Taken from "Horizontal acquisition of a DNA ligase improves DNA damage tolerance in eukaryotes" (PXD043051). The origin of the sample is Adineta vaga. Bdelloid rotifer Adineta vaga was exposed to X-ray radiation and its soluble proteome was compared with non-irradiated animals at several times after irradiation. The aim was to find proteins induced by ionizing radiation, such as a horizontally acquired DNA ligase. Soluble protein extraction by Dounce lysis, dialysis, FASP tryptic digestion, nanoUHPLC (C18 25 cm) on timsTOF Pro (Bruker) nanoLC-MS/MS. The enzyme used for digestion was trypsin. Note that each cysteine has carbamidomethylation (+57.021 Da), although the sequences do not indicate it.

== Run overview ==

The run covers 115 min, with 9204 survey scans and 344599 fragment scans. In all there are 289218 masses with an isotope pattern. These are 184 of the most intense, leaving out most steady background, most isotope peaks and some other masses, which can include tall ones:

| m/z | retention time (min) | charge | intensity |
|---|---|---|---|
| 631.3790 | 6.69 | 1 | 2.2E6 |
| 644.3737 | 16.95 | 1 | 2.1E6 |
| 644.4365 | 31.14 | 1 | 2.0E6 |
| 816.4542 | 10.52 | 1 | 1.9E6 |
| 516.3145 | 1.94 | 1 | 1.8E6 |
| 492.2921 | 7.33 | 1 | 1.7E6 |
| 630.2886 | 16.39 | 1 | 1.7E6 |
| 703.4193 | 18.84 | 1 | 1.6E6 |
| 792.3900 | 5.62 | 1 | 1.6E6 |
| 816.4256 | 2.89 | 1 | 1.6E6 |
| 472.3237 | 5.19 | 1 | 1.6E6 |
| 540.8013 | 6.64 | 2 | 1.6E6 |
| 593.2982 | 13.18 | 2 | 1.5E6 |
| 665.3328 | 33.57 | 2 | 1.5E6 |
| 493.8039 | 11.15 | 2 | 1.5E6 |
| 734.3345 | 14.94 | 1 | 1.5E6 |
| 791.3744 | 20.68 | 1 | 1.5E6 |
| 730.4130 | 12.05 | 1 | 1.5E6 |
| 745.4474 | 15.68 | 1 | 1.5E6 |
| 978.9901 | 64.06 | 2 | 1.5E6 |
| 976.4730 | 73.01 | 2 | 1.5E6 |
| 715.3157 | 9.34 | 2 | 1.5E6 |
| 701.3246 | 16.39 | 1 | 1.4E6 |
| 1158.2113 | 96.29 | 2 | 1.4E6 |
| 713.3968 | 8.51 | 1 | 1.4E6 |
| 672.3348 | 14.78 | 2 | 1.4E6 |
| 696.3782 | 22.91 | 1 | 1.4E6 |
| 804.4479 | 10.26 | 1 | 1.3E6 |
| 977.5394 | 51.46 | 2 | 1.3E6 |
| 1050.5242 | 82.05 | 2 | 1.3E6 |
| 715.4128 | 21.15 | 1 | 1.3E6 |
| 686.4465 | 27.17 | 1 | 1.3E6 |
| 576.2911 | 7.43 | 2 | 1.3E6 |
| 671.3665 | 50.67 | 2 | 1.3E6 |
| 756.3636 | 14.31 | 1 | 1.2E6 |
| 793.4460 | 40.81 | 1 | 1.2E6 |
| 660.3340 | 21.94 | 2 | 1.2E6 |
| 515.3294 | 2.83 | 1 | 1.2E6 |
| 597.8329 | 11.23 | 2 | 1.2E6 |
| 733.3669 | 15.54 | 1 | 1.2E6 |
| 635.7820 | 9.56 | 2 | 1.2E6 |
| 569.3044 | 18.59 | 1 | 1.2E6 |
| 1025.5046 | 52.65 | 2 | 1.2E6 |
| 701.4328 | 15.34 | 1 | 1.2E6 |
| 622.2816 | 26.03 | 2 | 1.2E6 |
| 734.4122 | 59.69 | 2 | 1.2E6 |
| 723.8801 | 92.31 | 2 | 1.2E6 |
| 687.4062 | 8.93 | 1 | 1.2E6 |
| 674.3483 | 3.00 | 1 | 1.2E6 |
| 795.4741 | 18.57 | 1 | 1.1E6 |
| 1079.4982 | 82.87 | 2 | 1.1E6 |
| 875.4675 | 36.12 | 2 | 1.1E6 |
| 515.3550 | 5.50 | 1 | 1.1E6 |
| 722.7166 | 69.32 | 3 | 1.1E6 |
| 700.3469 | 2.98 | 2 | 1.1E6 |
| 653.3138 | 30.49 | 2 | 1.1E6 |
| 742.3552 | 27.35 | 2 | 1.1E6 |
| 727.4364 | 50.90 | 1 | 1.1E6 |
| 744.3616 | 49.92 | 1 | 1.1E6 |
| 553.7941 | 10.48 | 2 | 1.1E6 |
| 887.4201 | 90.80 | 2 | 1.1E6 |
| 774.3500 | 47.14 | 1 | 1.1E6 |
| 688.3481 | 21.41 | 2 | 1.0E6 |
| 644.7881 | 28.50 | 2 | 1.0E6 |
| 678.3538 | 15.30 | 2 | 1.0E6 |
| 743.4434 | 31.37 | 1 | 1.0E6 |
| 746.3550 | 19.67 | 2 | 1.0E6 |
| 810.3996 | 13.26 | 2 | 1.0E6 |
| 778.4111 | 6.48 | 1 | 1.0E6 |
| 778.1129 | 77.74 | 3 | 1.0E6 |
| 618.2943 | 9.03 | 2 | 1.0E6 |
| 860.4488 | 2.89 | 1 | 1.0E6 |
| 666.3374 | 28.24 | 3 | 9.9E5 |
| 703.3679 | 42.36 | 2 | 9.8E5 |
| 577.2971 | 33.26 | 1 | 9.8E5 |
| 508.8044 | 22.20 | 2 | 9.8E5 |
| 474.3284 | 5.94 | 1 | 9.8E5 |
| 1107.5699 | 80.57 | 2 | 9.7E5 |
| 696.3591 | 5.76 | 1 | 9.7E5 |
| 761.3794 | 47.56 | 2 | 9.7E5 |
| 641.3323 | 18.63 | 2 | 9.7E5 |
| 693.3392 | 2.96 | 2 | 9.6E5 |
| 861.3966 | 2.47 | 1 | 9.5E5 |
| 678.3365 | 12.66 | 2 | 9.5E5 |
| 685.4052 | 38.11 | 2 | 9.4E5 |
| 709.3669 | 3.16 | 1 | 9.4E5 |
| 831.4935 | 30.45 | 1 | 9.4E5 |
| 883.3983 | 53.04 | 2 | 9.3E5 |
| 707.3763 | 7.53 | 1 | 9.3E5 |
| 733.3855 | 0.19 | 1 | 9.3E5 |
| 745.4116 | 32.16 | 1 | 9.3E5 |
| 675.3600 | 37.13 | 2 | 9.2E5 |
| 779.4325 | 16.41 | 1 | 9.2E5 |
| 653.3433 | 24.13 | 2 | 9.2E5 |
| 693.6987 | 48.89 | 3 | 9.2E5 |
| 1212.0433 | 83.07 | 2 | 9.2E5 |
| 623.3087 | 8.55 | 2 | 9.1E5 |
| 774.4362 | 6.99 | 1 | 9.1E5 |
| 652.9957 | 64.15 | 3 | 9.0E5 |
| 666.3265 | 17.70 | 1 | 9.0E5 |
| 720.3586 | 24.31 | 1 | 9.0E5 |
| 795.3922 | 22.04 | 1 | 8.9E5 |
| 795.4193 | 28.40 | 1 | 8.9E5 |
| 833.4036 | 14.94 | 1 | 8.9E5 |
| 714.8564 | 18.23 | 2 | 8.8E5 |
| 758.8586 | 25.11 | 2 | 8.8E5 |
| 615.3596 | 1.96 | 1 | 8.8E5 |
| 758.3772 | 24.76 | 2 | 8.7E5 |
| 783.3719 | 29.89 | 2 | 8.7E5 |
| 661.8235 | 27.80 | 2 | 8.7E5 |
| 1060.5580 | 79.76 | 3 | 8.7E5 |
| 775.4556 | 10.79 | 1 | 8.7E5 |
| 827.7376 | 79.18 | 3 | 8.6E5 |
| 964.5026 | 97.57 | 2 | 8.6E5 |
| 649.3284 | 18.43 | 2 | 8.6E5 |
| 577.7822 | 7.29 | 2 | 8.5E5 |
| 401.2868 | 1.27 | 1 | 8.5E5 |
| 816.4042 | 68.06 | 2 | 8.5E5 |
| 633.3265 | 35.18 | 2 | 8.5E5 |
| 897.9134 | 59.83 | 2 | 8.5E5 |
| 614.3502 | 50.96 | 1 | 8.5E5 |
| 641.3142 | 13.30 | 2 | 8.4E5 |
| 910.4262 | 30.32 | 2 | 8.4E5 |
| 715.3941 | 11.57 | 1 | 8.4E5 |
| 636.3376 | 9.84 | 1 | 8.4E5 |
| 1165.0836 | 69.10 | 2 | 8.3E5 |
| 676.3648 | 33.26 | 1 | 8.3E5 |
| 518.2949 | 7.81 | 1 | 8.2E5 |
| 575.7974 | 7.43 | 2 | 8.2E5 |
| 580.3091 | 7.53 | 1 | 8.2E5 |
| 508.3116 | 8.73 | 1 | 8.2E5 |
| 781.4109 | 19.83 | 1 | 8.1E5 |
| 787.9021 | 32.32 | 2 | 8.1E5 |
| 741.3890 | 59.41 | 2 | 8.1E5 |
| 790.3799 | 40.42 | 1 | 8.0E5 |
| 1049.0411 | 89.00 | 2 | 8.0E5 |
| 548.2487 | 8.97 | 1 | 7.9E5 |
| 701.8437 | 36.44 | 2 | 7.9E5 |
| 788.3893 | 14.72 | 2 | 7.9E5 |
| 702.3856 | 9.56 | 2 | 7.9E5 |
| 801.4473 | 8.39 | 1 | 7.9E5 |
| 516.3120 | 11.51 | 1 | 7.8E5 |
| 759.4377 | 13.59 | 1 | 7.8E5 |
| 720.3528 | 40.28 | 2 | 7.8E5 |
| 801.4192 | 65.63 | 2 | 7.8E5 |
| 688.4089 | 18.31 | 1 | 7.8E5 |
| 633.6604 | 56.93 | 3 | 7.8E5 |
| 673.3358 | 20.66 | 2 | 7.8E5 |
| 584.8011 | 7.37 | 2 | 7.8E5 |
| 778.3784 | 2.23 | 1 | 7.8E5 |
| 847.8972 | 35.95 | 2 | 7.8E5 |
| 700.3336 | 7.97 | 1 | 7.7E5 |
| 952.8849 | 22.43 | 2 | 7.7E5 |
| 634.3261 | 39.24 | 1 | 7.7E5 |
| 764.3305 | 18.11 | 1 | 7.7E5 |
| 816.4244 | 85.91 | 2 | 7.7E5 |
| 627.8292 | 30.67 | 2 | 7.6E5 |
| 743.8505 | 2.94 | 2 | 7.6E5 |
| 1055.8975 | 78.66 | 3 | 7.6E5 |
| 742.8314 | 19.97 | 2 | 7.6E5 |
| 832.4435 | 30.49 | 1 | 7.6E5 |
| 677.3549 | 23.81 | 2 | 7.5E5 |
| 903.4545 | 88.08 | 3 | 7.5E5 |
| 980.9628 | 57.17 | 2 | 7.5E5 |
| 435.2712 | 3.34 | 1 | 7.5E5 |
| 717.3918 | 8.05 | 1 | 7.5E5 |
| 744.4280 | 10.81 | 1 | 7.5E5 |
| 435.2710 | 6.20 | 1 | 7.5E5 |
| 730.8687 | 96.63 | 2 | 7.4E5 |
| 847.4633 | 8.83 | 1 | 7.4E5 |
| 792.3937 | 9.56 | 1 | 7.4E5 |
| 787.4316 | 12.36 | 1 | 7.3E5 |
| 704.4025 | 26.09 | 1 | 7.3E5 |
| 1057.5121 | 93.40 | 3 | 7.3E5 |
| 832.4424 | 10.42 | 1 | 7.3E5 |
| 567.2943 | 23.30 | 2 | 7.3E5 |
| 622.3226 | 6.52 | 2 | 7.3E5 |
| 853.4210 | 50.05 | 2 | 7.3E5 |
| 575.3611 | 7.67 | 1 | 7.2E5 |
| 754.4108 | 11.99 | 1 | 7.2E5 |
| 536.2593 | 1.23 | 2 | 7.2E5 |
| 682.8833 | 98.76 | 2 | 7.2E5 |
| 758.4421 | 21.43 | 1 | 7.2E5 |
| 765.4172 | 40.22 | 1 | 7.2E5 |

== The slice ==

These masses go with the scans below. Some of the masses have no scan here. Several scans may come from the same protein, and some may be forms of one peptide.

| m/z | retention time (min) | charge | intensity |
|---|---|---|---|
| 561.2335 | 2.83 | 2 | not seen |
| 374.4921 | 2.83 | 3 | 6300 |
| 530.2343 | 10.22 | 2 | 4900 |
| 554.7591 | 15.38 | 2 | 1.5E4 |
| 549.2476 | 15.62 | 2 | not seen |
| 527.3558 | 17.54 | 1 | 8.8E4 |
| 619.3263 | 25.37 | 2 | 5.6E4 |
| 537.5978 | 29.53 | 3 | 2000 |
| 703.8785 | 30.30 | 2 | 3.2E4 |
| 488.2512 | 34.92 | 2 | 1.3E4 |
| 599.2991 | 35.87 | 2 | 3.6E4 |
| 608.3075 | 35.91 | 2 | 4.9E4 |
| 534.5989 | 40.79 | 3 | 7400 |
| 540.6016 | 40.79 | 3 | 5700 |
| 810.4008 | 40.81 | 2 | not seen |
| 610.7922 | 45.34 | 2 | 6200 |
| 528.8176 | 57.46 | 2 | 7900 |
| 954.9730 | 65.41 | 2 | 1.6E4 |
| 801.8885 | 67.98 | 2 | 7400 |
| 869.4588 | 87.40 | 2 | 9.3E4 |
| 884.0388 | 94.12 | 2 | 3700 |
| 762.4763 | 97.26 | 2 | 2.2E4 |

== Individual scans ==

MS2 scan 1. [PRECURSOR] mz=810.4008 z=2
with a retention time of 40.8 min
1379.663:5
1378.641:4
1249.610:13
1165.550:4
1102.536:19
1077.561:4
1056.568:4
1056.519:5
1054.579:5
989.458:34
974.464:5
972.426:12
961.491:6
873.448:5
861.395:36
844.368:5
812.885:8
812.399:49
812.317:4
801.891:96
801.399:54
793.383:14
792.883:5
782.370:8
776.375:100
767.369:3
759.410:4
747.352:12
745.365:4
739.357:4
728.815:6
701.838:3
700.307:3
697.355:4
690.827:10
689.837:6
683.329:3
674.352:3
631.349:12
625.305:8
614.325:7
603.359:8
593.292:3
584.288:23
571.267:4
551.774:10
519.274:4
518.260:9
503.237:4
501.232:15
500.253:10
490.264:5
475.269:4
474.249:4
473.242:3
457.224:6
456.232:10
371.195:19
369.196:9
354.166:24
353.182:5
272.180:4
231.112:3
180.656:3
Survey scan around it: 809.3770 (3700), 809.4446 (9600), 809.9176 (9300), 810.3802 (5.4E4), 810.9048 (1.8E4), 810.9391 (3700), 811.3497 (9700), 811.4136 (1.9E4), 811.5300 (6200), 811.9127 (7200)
Peak identities: prec-NH3^2 801.89, prec-H2O^2 801.40, y7 861.40, y8 989.46, b3-NH3 354.17, y5 584.29, y9 1102.54, b3 371.20, b4-NH3 501.23, y10 1249.61, y6 747.35, b5 631.35, y8-NH3 972.43, y9^2 551.77, y4 456.23, b4-H2O 500.25, y3 369.20, b4 518.26, y10^2 625.31, b5-NH3 614.33, y11^2 689.84, b3-H2O 353.18, y7-NH3 844.37, a4 490.26, b7 873.45, b6 759.41, y11 1378.64
Call: QLEFLQNYQSGHR, 99%

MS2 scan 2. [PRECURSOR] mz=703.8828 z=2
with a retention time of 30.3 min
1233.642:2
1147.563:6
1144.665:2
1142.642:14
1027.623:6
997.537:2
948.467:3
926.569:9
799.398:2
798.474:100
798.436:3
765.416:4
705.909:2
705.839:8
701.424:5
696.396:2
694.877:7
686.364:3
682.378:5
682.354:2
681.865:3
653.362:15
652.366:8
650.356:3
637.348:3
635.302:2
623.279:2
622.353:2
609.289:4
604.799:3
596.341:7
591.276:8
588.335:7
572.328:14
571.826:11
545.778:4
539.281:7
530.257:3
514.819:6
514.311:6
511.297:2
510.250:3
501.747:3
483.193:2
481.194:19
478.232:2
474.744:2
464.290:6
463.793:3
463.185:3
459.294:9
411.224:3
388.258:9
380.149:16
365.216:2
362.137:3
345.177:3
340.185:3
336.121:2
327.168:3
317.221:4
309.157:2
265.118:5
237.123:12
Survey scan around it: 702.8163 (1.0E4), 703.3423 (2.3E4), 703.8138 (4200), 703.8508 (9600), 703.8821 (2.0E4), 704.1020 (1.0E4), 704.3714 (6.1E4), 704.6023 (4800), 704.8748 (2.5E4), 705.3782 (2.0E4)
Peak identities: y8 798.47, b4 481.19, b3 380.15, y12^2 653.36, y11^2 iso1 572.33, y11 1142.64, a2 237.12, y11^2 571.83, y9 926.57, y5 459.29, y4 388.26, b5-H2O 591.28, int. PIEAAG 539.28, y6 588.34, prec-H2O^2 694.88, y10 1027.62, b11 1147.56, y10^2 514.31, y7 701.42, b2 265.12, b5 609.29, b10^2 545.78, y3 317.22, b8 948.47, int. DTK 345.18, int. PIE 340.19, b3-H2O 362.14, int. DTK-H2O 327.17, int. PIEA 411.22, b9-NH3^2 501.75, b4-H2O 463.19, b9^2 510.25, y9^2 463.79, b8^2 474.74
Call: TYDTKPIEAAGIK, 99%

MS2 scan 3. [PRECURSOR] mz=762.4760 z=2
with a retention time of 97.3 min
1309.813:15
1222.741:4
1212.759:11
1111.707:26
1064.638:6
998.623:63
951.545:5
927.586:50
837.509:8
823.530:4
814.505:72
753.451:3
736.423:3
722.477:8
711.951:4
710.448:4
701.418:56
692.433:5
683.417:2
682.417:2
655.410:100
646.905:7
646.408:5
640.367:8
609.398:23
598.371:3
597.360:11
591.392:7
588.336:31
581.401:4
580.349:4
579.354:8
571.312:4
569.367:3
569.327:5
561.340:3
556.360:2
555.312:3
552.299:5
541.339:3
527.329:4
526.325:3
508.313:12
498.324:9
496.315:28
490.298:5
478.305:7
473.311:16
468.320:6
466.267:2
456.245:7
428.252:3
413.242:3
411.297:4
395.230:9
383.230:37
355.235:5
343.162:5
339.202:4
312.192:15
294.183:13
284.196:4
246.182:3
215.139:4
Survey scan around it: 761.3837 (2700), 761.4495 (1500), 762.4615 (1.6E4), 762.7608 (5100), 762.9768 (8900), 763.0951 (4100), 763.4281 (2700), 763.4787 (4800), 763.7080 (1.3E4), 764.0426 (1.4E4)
Peak identities: y12^2 655.41, y7 814.51, y9 998.62, y6 701.42, y8 927.59, int. PTLA 383.23, y5 588.34, int. PTLAL 496.32, y10 1111.71, int. PTLALL 609.40, y4 473.31, y12 1309.81, b3 312.19, b3-H2O 294.18, b5-H2O 508.31, b6 597.36, y11 1212.76, b4-H2O 395.23, b6-H2O 579.35, y12-H2O^2 iso1 646.91, int. LIDN 456.25, y12-H2O^2 646.41, b7-H2O 692.43, int. IDN 343.16, y5-NH3 571.31, y13^2 711.95, b8 823.53, b7 710.45, b2 215.14, a3 284.20, int. LALL 411.30, a6 569.37, b4 413.24, b5 526.33, y11-NH3^2 598.37, y2 246.18, y10^2 556.36
Call: TIPTLALLIDNIVK, 50%; else TLPTIALLIDNIVK, 50%

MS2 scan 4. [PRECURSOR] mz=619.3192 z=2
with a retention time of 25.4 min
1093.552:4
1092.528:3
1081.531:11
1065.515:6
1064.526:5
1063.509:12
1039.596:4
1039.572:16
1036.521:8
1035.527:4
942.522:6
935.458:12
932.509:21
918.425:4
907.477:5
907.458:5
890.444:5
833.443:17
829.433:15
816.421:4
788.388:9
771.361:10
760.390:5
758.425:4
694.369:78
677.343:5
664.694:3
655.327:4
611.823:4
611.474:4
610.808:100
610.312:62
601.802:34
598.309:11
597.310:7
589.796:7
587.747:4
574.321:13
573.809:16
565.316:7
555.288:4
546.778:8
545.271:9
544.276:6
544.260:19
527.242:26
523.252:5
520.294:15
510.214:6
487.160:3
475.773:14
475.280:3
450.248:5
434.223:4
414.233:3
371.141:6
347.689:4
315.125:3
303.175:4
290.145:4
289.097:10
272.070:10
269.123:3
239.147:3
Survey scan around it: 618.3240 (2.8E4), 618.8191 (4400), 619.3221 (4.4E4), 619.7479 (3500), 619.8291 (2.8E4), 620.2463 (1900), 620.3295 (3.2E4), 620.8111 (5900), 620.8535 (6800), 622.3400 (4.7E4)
Peak identities: prec-NH3^2 610.81, y5 694.37, prec-H2O^2 610.31, b4-NH3 527.24, y7-NH3 932.51, b4 544.26, y6-NH3 833.44, b8 1063.51, b7 935.46, b6-NH3 771.36, b2 289.10, b2-NH3 272.07, b6 788.39, y8-NH3^2 546.78, y4 597.31, b3-NH3 371.14, y5-NH3 677.34, b8-H2O^2 523.25, y3 450.25, a7 907.46, a6 760.39, y8^2 555.29, b7-NH3 918.43, y5^2 347.69, a8 1035.53, y2 303.18, y7^2 475.28, y8-NH3 1092.53
Call: QCVRPFFQR, 99%

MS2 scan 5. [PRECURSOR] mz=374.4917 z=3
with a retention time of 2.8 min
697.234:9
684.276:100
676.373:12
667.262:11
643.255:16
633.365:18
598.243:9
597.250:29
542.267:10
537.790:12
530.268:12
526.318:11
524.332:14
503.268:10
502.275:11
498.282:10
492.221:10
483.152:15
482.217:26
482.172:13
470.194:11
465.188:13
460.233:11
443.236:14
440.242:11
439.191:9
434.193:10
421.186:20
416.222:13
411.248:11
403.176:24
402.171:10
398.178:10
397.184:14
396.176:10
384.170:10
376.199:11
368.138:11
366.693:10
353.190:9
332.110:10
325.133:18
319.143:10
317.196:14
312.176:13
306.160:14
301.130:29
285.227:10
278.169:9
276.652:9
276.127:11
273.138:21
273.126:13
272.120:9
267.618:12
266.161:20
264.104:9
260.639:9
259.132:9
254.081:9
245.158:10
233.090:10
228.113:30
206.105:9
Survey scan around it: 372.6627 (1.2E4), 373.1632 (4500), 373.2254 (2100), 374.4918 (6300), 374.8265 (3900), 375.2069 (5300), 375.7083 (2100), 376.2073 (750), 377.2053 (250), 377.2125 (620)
Peak identities: y5 684.28, b2 301.13, y4 597.25, y3 482.22, a2 273.14, y3-NH3 465.19, y5-NH3 667.26, y6-H2O^2 402.17
Call: HYHSDCFR, 95%

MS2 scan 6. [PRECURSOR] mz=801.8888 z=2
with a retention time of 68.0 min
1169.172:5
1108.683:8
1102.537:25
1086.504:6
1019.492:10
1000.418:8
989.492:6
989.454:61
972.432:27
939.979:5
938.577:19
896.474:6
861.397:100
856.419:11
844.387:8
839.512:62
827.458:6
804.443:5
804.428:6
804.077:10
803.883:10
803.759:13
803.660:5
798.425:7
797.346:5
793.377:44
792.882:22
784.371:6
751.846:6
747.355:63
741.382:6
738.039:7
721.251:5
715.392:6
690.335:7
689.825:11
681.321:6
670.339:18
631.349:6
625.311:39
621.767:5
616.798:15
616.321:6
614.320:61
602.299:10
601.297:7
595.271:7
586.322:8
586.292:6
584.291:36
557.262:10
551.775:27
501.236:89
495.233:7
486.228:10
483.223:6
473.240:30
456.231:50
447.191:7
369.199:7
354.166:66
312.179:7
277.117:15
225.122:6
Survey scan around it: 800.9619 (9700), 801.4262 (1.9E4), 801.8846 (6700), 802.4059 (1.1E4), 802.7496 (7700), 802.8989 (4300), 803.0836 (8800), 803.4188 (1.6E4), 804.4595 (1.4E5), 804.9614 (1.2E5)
Against scan 1, this peptide measures about 17.02 Da lighter. Recurring here: that scan's y5, y6, y7, y8, y9, y9^2, y10^2 and y11^2. Shifted by that mass: that scan's b3 to 354.17, b4 to 501.24, b5 to 614.32, b7 to 856.42.
Peak identities: y7 861.40, b4 501.24, b3 354.17, y6 747.36, b5 614.32, y8 989.45, y4 456.23, prec-NH3^2 793.38, y10^2 625.31, y5 584.29, a4 473.24, y9^2 551.78, y8-NH3 972.43, y9 1102.54, prec-H2O^2 792.88, int. EF 277.12, y10-NH3^2 616.80, b7 856.42, y11^2 689.83, y8-H2O^2 486.23, b8 1019.49, a5 586.32, y8^2 495.23, y2 312.18, y3 369.20, b4-H2O 483.22, y11-NH3^2 681.32, b2 225.12
Call: [-17.0265]-QLEFLQNYQSGHR, 99%

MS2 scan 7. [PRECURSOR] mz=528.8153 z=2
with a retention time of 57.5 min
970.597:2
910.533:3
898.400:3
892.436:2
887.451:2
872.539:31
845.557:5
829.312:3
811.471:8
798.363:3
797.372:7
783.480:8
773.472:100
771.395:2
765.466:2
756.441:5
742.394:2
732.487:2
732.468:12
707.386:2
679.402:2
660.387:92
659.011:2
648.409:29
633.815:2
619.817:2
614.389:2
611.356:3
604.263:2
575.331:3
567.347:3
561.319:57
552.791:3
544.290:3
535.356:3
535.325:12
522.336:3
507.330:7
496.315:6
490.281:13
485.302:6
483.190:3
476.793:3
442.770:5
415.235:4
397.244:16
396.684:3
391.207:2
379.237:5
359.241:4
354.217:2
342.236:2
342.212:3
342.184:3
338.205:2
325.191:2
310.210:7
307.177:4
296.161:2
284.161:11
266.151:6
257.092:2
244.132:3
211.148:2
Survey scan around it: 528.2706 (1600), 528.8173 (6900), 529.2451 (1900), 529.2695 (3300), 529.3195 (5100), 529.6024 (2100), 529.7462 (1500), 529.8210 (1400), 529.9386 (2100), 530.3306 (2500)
Peak identities: y7 773.47, y6 660.39, y5 561.32, y8 872.54, b4 397.24, y4 490.28, b3 284.16, b3-H2O 266.15, y9^2 485.30, b5 496.32, b4-H2O 379.24, y7-NH3 756.44, int. LVAM 415.24, y3 359.24, y5-NH3 544.29, b6 567.35, int. PVLVAM 611.36, y3-NH3 342.21
Call: SPVLVAMALR, 99%

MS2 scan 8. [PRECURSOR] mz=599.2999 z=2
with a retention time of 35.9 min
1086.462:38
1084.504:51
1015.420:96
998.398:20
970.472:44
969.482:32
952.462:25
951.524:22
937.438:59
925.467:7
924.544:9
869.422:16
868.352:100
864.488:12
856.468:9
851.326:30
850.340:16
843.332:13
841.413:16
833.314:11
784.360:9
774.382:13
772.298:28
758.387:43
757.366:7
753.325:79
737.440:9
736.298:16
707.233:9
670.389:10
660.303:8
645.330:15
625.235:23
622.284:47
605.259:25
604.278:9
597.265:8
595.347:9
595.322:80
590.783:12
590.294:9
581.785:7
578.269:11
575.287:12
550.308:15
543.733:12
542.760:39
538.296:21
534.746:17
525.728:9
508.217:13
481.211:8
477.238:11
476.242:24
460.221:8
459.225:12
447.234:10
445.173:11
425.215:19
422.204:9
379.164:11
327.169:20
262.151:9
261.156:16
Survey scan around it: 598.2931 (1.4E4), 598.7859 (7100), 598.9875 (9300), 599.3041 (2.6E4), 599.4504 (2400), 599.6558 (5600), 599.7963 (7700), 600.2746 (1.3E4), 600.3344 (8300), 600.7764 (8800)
Peak identities: y5 595.32, y9 1084.50, y6 758.39, y9^2 542.76, y8 969.48, y8-NH3 952.46, y8-H2O^2 476.24, y4 538.30, y3 425.22, y7 841.41, prec-NH3^2 590.78, b4-H2O 422.20, y2 262.15, prec-H2O^2 590.29, b6 660.30
Call: IDQT[-18.0106]YGLYSR, 90%

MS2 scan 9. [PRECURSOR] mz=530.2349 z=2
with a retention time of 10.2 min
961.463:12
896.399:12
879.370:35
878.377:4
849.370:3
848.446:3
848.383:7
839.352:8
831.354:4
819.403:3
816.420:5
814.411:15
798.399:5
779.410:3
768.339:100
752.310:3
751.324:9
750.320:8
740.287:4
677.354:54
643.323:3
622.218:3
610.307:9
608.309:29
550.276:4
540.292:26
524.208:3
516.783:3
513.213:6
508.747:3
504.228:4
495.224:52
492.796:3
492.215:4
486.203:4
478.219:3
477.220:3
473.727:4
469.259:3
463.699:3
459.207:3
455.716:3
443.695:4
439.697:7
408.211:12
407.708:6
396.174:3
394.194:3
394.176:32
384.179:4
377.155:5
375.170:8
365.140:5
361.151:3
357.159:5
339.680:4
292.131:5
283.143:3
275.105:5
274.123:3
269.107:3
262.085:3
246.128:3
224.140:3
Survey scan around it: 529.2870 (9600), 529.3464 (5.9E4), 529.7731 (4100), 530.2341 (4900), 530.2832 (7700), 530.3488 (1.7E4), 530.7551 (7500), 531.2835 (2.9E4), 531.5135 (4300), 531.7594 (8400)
Peak identities: y6 768.34, y4 495.22, y7-NH3 879.37, y3 394.18, y5 608.31, y7 896.40, int. CLT 375.17, y7-H2O^2 439.70, b2 292.13, b2-NH3 275.11, int. CLT-H2O 357.16, b2-H2O 274.12, int. TC 262.09
Call: YQCLTCSK, 99%
Likely interfering peptide: NMHHAFFR [z=2] - y3 469.26, y4 540.29, y5 677.35, y6 814.41

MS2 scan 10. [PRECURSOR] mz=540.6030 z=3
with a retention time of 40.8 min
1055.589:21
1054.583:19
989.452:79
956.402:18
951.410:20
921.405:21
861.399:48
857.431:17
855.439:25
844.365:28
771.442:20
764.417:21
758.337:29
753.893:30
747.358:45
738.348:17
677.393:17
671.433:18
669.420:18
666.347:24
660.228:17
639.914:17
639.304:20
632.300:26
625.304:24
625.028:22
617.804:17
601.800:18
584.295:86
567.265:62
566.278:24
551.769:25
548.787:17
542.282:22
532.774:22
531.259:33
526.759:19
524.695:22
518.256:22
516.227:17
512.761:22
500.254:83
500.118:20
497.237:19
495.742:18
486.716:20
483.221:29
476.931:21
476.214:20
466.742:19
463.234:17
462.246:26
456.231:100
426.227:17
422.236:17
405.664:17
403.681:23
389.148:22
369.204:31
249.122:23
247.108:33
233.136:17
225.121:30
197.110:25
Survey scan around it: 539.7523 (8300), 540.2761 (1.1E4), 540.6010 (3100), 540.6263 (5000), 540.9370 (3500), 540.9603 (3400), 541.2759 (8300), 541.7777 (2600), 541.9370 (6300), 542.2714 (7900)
The same neutral mass as scan 1, at another charge and at about the same time. The peaks in common include that scan's y3, y4, y5, y6, y7, y8, y9^2 and y10^2.
Peak identities: y4 456.23, y5 584.30, b4-H2O 500.25, y8 989.45, y5-NH3 567.27, y7 861.40, y6 747.36, y3 369.20, b2-NH3 225.12, y7-NH3 844.37, b7-H2O 855.44, y9^2 551.77, y10^2 625.30, y5-H2O 566.28, b4 518.26, y8-NH3^2 486.72
Call: QLEFLQNYQSGHR, 99%

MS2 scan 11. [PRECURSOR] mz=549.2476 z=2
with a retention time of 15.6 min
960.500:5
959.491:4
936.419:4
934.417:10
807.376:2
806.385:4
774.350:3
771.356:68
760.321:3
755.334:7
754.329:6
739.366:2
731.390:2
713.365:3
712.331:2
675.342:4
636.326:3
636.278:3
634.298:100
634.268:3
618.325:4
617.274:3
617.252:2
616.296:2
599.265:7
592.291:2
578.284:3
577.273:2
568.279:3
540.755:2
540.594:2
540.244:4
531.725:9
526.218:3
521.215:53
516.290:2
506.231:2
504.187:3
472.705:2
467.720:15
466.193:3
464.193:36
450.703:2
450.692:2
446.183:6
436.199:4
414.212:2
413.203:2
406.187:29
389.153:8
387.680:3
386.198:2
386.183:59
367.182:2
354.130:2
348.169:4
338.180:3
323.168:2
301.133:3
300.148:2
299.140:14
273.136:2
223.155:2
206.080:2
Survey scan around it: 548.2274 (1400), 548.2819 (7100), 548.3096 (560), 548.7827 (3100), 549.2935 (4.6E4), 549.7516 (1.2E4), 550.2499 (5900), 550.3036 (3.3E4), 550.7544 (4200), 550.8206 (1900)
Peak identities: y5 634.30, y6 771.36, y6^2 386.18, y4 521.22, b3 464.19, y3 406.19, y7^2 467.72, a2 299.14, y7 934.42, b3-H2O 446.18, y6-NH3 754.33, prec-H2O^2 540.24, a3 436.20, y5-NH3 617.27, y4-NH3 504.19, b4 577.27, int. YHL 414.21
Call: YYHLDCAR, 99%

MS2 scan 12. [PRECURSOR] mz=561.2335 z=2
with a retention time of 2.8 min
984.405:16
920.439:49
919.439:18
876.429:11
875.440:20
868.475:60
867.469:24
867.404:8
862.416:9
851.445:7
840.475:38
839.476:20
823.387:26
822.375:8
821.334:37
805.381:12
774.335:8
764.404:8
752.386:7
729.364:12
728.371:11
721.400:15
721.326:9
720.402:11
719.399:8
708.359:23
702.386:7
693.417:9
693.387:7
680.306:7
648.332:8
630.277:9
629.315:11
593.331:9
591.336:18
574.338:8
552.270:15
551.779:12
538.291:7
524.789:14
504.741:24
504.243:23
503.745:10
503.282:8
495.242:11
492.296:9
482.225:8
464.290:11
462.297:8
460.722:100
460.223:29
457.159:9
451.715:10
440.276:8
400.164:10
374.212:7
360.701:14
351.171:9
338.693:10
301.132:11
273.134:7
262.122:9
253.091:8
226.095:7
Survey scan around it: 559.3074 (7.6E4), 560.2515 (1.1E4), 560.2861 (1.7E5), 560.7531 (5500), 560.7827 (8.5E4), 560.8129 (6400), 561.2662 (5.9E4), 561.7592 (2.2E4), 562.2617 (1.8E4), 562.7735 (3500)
Peak identities: y6 821.33, y7 984.41, b2 301.13, y3 482.23, a2 273.13
Call: HYHSDCFR, 85%; else other, 15%

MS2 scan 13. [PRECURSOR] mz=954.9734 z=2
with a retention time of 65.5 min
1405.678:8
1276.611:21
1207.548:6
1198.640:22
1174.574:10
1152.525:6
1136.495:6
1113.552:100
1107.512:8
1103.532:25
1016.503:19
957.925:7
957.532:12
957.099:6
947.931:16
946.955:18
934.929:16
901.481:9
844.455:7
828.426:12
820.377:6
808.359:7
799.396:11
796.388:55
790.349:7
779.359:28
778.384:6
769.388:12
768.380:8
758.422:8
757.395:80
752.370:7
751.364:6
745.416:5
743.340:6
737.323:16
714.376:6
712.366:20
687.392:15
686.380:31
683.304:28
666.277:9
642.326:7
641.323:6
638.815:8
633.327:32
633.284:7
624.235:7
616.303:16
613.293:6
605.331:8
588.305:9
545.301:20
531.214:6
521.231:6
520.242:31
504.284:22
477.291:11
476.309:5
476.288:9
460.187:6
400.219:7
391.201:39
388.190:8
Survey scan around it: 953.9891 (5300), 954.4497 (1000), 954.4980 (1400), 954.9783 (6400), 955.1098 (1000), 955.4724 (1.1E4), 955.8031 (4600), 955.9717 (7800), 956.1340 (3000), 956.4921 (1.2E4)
Peak identities: -
Call: not identified

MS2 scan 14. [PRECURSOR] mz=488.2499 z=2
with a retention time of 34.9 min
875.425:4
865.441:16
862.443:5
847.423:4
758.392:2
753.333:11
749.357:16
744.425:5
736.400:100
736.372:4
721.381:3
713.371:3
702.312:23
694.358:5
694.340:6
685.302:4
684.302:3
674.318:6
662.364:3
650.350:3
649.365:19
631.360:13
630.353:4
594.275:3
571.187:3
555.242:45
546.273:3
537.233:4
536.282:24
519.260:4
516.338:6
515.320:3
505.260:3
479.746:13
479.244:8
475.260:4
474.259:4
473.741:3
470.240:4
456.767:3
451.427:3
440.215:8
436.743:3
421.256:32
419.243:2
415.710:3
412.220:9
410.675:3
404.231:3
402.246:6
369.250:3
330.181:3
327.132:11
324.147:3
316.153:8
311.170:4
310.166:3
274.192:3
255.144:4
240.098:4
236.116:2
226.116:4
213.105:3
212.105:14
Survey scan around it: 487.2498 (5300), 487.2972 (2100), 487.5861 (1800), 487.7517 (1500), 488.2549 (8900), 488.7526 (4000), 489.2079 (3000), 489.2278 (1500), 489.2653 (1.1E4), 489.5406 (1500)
Peak identities: y6 736.40, b5 555.24, y3 421.26, y4 536.28, b6 702.31, y5 649.37, a2 212.11, y5-H2O 631.36, b3 327.13, a4 412.22, prec-H2O^2 479.24, int. SID 316.15, b4 440.22, a6 674.32, b2 240.10, y7 847.42, b5-H2O 537.23, int. IDFV 475.26, y4-NH3 519.26, b6-H2O 684.30, y3-NH3 404.23, y2 274.19, y7-NH3^2 415.71
Call: QE[-18.0106]SIDFVR, 65%; else other, 35%

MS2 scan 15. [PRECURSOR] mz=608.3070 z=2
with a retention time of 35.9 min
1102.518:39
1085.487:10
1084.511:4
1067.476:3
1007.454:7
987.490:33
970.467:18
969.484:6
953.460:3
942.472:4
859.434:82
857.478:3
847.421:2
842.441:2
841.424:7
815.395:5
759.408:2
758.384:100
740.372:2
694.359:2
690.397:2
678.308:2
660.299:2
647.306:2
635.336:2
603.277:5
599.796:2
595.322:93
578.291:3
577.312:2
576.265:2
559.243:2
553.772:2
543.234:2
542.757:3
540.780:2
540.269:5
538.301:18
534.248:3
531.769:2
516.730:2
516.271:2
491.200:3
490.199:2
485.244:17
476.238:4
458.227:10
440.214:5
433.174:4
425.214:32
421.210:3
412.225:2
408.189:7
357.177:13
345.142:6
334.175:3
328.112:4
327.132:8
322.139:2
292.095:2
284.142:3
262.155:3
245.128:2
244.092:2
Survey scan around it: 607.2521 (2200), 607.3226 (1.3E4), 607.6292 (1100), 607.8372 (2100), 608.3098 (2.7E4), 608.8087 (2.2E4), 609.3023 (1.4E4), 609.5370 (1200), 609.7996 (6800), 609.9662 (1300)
Compared with scan 8, the neutral mass is about 18.01 Da heavier. Shared peaks include scan 8's y2, y3, y4, y5 and y6. Moved by the same mass: scan 8's b6 to 678.31, y7 to 859.43, y8 to 987.49, y9 to 1102.52.
Peak identities: y6 758.38, y5 595.32, y7 859.43, y9 1102.52, y8 987.49, y3 425.21, y4 538.30, y8-NH3 970.47, y8-H2O^2 485.24, b3 357.18, b4 458.23, y9-NH3 1085.49, int. DQT-H2O 327.13, y7-H2O 841.42, y3-NH3 408.19, int. DQT 345.14, y8-H2O 969.48, b4-H2O 440.21, b5-H2O 603.28, y9-H2O 1084.51, y9-H2O^2 542.76, y7-H2O^2 421.21, int. YGL 334.18, y5-NH3 578.29, y2 262.16, int. TYG 322.14, y2-NH3 245.13, b6-H2O 660.30, int. DQ 244.09, prec-NH3^2 599.80, b6 678.31, y5-H2O 577.31, y6-H2O 740.37
Call: IDQTYGLYSR, 99%

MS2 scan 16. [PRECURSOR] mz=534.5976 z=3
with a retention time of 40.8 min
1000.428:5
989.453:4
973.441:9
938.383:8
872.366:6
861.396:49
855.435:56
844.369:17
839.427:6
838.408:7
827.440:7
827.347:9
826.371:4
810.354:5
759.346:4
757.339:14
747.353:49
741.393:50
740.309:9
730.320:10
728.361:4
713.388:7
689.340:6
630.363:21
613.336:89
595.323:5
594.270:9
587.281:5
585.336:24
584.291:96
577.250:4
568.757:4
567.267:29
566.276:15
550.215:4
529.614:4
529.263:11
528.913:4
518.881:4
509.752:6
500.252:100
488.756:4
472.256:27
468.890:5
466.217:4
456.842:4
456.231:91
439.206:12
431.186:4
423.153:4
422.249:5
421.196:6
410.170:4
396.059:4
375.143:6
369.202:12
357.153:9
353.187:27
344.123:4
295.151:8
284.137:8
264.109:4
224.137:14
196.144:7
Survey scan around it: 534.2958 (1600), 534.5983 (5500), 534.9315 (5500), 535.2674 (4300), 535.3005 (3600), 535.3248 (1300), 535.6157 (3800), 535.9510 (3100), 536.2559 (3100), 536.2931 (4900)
Against scan 1, this peptide measures about 18.02 Da lighter. Shared peaks include scan 1's y3, y4, y5, y6, y7 and y8. Shifted by that mass: that scan's b3 to 353.19, b4 to 500.25, b5 to 613.34, b6 to 741.39, b7 to 855.44.
Peak identities: b4 500.25, y5 584.29, y4 456.23, b5 613.34, b7 855.44, b6 741.39, y6 747.35, y7 861.40, y5-NH3 567.27, a4 472.26, b3 353.19, a5 585.34, y7-NH3 844.37, y5-H2O 566.28, b2-H2O 224.14, y4-NH3 439.21, y3 369.20, y6-NH3 730.32, y5-NH3^2 284.14, y2-NH3 295.15, a7 827.44, b7-NH3 838.41, b5-H2O 595.32, y8 989.45, y12-H2O^2 728.36
Call: QLE[-18.0106]FLQNYQSGHR, 85%; else other, 15%

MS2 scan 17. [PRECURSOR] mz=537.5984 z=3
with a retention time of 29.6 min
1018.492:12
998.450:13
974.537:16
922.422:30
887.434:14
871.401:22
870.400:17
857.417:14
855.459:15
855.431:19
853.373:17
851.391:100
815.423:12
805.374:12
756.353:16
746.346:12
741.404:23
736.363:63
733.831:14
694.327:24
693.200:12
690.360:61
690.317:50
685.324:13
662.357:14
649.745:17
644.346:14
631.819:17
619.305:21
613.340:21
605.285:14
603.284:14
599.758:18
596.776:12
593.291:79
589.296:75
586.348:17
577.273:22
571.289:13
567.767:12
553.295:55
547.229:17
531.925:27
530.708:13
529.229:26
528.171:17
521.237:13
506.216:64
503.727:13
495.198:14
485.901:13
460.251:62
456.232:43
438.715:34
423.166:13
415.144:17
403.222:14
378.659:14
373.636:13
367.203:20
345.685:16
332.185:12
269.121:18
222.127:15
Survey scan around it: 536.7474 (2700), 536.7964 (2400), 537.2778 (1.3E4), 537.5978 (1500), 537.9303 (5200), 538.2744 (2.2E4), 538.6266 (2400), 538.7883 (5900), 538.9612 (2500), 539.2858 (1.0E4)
Peak identities: y5 593.29, y4 456.23, prec-NH3^3 531.93, b6 741.40, b5 613.34, b7 855.43, y7 870.40, y7-NH3 853.37, y6 756.35, y8 998.45, y11^2 685.32, b8 1018.49
Call: QLE[-18.0106]FLQNYHSGHR, 85%; else other, 15%

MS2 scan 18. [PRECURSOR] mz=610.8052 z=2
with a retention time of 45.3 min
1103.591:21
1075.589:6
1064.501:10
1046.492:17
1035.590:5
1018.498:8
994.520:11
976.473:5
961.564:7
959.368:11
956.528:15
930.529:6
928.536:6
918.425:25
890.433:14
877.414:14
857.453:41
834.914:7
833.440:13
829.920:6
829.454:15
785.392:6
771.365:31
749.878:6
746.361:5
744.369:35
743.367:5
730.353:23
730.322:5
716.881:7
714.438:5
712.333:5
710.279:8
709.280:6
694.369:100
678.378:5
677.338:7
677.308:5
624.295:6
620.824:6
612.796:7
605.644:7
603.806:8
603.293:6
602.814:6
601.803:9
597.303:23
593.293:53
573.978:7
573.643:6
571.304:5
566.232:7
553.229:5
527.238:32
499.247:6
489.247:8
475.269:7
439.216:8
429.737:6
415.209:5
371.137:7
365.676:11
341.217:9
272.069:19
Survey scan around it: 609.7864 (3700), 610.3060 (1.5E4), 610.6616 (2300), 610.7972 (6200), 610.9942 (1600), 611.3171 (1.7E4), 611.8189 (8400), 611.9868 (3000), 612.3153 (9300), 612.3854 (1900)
Compared with scan 4, the neutral mass is about 17.03 Da lighter. Shared peaks include that scan's y4, y5 and y7^2. Moved by the same mass: scan 4's b2 to 272.07, b4 to 527.24, b6 to 771.37, b7 to 918.43, b8 to 1046.49.
Peak identities: y5 694.37, b4 527.24, b6 771.37, b7 918.43, y4 597.30, b2 272.07, b8 1046.49, a7 890.43, y6-NH3 833.44, prec-H2O^2 601.80, y5-NH3 677.34, y7^2 475.27, b3 371.14, b5 624.30, a4 499.25, a6 743.37
Call: [-17.0265]-QCVRPFFQR, 99%

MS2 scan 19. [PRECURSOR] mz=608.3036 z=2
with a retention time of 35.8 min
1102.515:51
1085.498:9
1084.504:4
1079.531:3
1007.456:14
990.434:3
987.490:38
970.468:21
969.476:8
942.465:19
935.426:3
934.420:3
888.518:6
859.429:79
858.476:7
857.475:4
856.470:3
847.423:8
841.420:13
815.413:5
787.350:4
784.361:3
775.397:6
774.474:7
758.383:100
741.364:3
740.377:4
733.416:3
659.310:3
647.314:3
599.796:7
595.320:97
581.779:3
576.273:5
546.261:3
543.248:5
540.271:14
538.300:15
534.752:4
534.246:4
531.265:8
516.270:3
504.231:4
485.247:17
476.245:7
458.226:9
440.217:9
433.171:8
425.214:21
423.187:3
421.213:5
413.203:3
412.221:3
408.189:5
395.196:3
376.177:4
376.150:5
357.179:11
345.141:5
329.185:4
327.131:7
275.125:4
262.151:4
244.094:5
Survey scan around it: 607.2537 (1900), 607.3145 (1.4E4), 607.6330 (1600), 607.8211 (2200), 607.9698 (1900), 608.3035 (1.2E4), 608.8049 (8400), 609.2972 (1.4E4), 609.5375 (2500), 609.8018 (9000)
The same precursor as scan 15 and at about the same time. Recurring here: that scan's y2, y3, y4, y5, y6, y7, y8 and y9.
Peak identities: y6 758.38, y5 595.32, y7 859.43, y9 1102.52, y8 987.49, y3 425.21, y8-NH3 970.47, y8-H2O^2 485.25, y4 538.30, y7-H2O 841.42, b3 357.18, y9-NH3 1085.50, b4-H2O 440.22, b4 458.23, y8-H2O 969.48, prec-NH3^2 599.80, int. DQT-H2O 327.13, int. DQT 345.14, y3-NH3 408.19, y7-H2O^2 421.21, y9-NH3^2 543.25, int. DQ 244.09, y9-H2O 1084.50, a3 329.19, y6-H2O 740.38, y2 262.15
Call: IDQTYGLYSR, 99%

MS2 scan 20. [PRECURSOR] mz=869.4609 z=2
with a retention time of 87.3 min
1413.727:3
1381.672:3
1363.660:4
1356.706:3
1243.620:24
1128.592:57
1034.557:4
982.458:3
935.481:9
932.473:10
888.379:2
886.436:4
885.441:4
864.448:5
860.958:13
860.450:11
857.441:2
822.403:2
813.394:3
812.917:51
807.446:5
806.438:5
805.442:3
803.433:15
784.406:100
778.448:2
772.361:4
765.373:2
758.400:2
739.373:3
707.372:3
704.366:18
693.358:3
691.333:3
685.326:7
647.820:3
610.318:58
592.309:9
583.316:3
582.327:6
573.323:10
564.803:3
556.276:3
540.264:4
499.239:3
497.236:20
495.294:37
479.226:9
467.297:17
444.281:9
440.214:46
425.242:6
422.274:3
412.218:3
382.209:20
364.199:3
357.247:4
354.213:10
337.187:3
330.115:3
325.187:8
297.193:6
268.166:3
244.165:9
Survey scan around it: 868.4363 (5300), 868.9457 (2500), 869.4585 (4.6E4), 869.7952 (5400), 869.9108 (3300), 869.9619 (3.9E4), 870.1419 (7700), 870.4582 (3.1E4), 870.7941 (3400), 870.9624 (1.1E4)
Peak identities: y15^2 784.41, b7 610.32, y10 1128.59, y16^2 812.92, int. PGGLD 440.21, b6 495.29, y11 1243.62, b5 382.21, y6 704.37, a6 467.30, y7 803.43, prec-H2O^2 iso1 860.96, prec-H2O^2 860.45, y5 573.32, y8 932.47, a5 354.21, y2 244.17, y4 444.28, b10 935.48, b7-H2O 592.31, b4 325.19, int. PVEVME 685.33, a4 297.19, int. LDPV 425.24, a7 582.33, b9 806.44, b11 1034.56, y3 357.25, b14-H2O 1363.66, y13 1413.73, y12 1356.71, b5-H2O 364.20, b3 268.17, y10^2 564.80, b8 707.37, b14 1381.67, int. PVEVM 556.28, a9 778.45
Call: LGPGGLDPVEVMESLPK, 99%

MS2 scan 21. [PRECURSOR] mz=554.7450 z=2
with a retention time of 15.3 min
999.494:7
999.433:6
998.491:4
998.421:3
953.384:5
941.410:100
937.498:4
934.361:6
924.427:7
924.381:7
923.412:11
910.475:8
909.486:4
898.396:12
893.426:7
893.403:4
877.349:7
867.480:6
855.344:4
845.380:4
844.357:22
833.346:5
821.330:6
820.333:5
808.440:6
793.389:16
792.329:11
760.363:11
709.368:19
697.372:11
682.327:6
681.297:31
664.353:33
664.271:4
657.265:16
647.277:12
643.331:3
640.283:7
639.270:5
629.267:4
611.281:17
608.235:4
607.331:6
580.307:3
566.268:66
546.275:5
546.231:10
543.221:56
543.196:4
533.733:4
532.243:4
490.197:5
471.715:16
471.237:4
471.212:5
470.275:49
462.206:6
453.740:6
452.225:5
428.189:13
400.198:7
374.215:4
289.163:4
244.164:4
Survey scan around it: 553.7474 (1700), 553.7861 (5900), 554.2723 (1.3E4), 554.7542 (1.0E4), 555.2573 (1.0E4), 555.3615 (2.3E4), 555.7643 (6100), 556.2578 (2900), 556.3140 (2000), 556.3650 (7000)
Peak identities: -
Call: none found

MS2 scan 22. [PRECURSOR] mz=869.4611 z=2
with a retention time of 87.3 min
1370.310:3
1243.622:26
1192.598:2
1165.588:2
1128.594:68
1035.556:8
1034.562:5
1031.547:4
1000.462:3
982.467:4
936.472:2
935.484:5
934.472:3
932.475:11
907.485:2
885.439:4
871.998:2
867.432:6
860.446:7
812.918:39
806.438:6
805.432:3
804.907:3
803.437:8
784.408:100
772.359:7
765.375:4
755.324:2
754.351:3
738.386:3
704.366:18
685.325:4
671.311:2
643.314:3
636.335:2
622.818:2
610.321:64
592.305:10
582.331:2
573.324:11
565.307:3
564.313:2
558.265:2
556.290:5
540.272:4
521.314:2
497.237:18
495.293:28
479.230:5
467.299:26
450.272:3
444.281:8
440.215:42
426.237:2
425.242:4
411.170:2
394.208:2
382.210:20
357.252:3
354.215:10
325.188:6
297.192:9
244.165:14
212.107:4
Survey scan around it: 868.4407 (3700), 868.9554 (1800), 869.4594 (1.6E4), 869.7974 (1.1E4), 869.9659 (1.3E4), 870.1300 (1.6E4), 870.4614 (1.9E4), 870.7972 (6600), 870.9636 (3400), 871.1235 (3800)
Same precursor as scan 20 and at about the same time. Shared peaks include that scan's y5, y6, y7, y8, y10, y11, y15^2 and y16^2.
Peak identities: y15^2 784.41, y10 1128.59, b7 610.32, int. PGGLD 440.22, y16^2 812.92, b6 495.29, y11 1243.62, a6 467.30, b5 382.21, y6 704.37, y2 244.17, y8 932.48, y5 573.32, b7-H2O 592.31, a5 354.22, a4 297.19, y4 444.28, y7 803.44, prec-H2O^2 860.45, b4 325.19, b9 806.44, b11 1034.56, y5-NH3 556.29, b10 935.48, int. PVEVME 685.33, y9 1031.55, int. LDPV 425.24, y3 357.25, a10 907.49, b12 1165.59
Call: LGPGGLDPVEVMESLPK, 99%

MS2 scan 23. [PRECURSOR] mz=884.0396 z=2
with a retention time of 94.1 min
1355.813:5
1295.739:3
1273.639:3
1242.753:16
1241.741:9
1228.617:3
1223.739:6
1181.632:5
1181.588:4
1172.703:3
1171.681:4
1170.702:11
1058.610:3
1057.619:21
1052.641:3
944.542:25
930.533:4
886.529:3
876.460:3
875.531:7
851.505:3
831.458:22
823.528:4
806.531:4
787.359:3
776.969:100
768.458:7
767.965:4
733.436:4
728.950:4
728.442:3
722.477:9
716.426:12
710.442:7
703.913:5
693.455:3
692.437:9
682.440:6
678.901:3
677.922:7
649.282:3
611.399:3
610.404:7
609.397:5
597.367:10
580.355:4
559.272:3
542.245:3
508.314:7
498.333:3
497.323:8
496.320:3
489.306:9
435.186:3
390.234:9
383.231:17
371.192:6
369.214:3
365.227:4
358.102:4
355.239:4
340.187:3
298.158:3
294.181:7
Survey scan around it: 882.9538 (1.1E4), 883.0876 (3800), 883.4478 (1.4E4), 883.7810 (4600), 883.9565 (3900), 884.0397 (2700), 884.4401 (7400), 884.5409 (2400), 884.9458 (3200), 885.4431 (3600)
Peak identities: y14^2 776.97, y8 944.54, y7 831.46, y9 1057.62, int. PTLA 383.23, y6 716.43, y10 1170.70, b6 597.37, y4 489.31, y11 1241.74, b7-H2O 692.44, y3 390.23, b5-H2O 508.31, y14-NH3^2 768.46, b7 710.44, y12^2 677.92, b3-H2O 294.18, prec-NH3^2 875.53, y11-H2O 1223.74, int. PTLALL 609.40, b8 823.53, y13^2 iso1 728.95, y14-H2O^2 767.97, y13^2 728.44
Call: TIPTLALLIDNIVKDK, 50%; else TLPTIALLIDNIVKDK, 50%

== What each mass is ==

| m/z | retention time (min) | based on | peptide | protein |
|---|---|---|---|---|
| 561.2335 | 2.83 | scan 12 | HYHSDCFR | LIM zinc-binding domain-containing protein (A0A820HNK8) |
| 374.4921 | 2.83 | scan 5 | HYHSDCFR | LIM zinc-binding domain-containing protein (A0A820HNK8) |
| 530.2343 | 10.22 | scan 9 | YQCLTCSK | LIM zinc-binding domain-containing protein (A0A820HNK8) |
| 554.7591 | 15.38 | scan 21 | not assigned | - |
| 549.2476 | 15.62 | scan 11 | YYHLDCAR | LIM zinc-binding domain-containing protein (A0A820HNK8) |
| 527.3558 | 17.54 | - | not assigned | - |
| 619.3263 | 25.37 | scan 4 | QCVRPFFQR | Hsp90 chaperone protein kinase-targeting subunit (A0A816C595) |
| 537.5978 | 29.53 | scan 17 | QLE[-18.0106]FLQNYHSGHR | a variant or close relative of Protein tyrosine phosphatase type IVA 3 (A0A816AAW0) |
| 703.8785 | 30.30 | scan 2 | TYDTKPIEAAGIK | Protein tyrosine phosphatase type IVA 3 (A0A816AAW0) |
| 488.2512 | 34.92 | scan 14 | QE[-18.0106]SIDFVR (uncertain) | Protein tyrosine phosphatase type IVA 3 (A0A816AAW0), if the peptide is right |
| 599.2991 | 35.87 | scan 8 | IDQT[-18.0106]YGLYSR | Uncharacterized protein (A0A814YGK0) |
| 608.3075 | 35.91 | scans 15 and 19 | IDQTYGLYSR | Uncharacterized protein (A0A814YGK0) |
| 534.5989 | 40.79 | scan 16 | QLE[-18.0106]FLQNYQSGHR | Protein tyrosine phosphatase type IVA 3 (A0A816AAW0) |
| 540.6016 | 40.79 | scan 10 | QLEFLQNYQSGHR | Protein tyrosine phosphatase type IVA 3 (A0A816AAW0) |
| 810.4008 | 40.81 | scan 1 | QLEFLQNYQSGHR | Protein tyrosine phosphatase type IVA 3 (A0A816AAW0) |
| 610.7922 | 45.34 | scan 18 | [-17.0265]-QCVRPFFQR | Hsp90 chaperone protein kinase-targeting subunit (A0A816C595) |
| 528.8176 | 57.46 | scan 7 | SPVLVAMALR | Protein tyrosine phosphatase type IVA 3 (A0A816AAW0) |
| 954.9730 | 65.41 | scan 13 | not assigned | - |
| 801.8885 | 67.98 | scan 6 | [-17.0265]-QLEFLQNYQSGHR | Protein tyrosine phosphatase type IVA 3 (A0A816AAW0) |
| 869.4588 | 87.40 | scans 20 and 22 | LGPGGLDPVEVMESLPK | Hsp90 chaperone protein kinase-targeting subunit (A0A816C595) |
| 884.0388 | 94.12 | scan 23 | TIPTLALLIDNIVKDK (I or L uncertain) | Thioredoxin domain-containing protein 9 (A0A815DFL6) |
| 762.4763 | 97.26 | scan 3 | TIPTLALLIDNIVK (I or L uncertain) | Thioredoxin domain-containing protein 9 (A0A815DFL6) |

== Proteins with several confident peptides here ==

- Scans 1, 2, 6, 7, 10, 16 and 17: 4 peptides of Protein tyrosine phosphatase type IVA 3 (EDS130_LOCUS27156, A0A816AAW0, Adineta ricciae) or of its close relatives. Scan 14 may belong here too.
- Scans 3 and 23: 2 peptides of Thioredoxin domain-containing protein 9 (EDS130_LOCUS33523, A0A815DFL6, Adineta ricciae). These scans cover residues 133-148 of its 222 residues.
- Scans 4, 18, 20 and 22: 2 peptides of Hsp90 chaperone protein kinase-targeting subunit (XAT740_LOCUS49903, A0A816C595, Adineta ricciae). These scans cover residues 469-477 and 524-540 of its 624 residues.
- Scans 5, 9, 11 and 12: 3 peptides of LIM zinc-binding domain-containing protein (OKA104_LOCUS45905, A0A820HNK8, Adineta steineri). These scans cover residues 85-92, 130-137 and 193-200 of its 226 residues.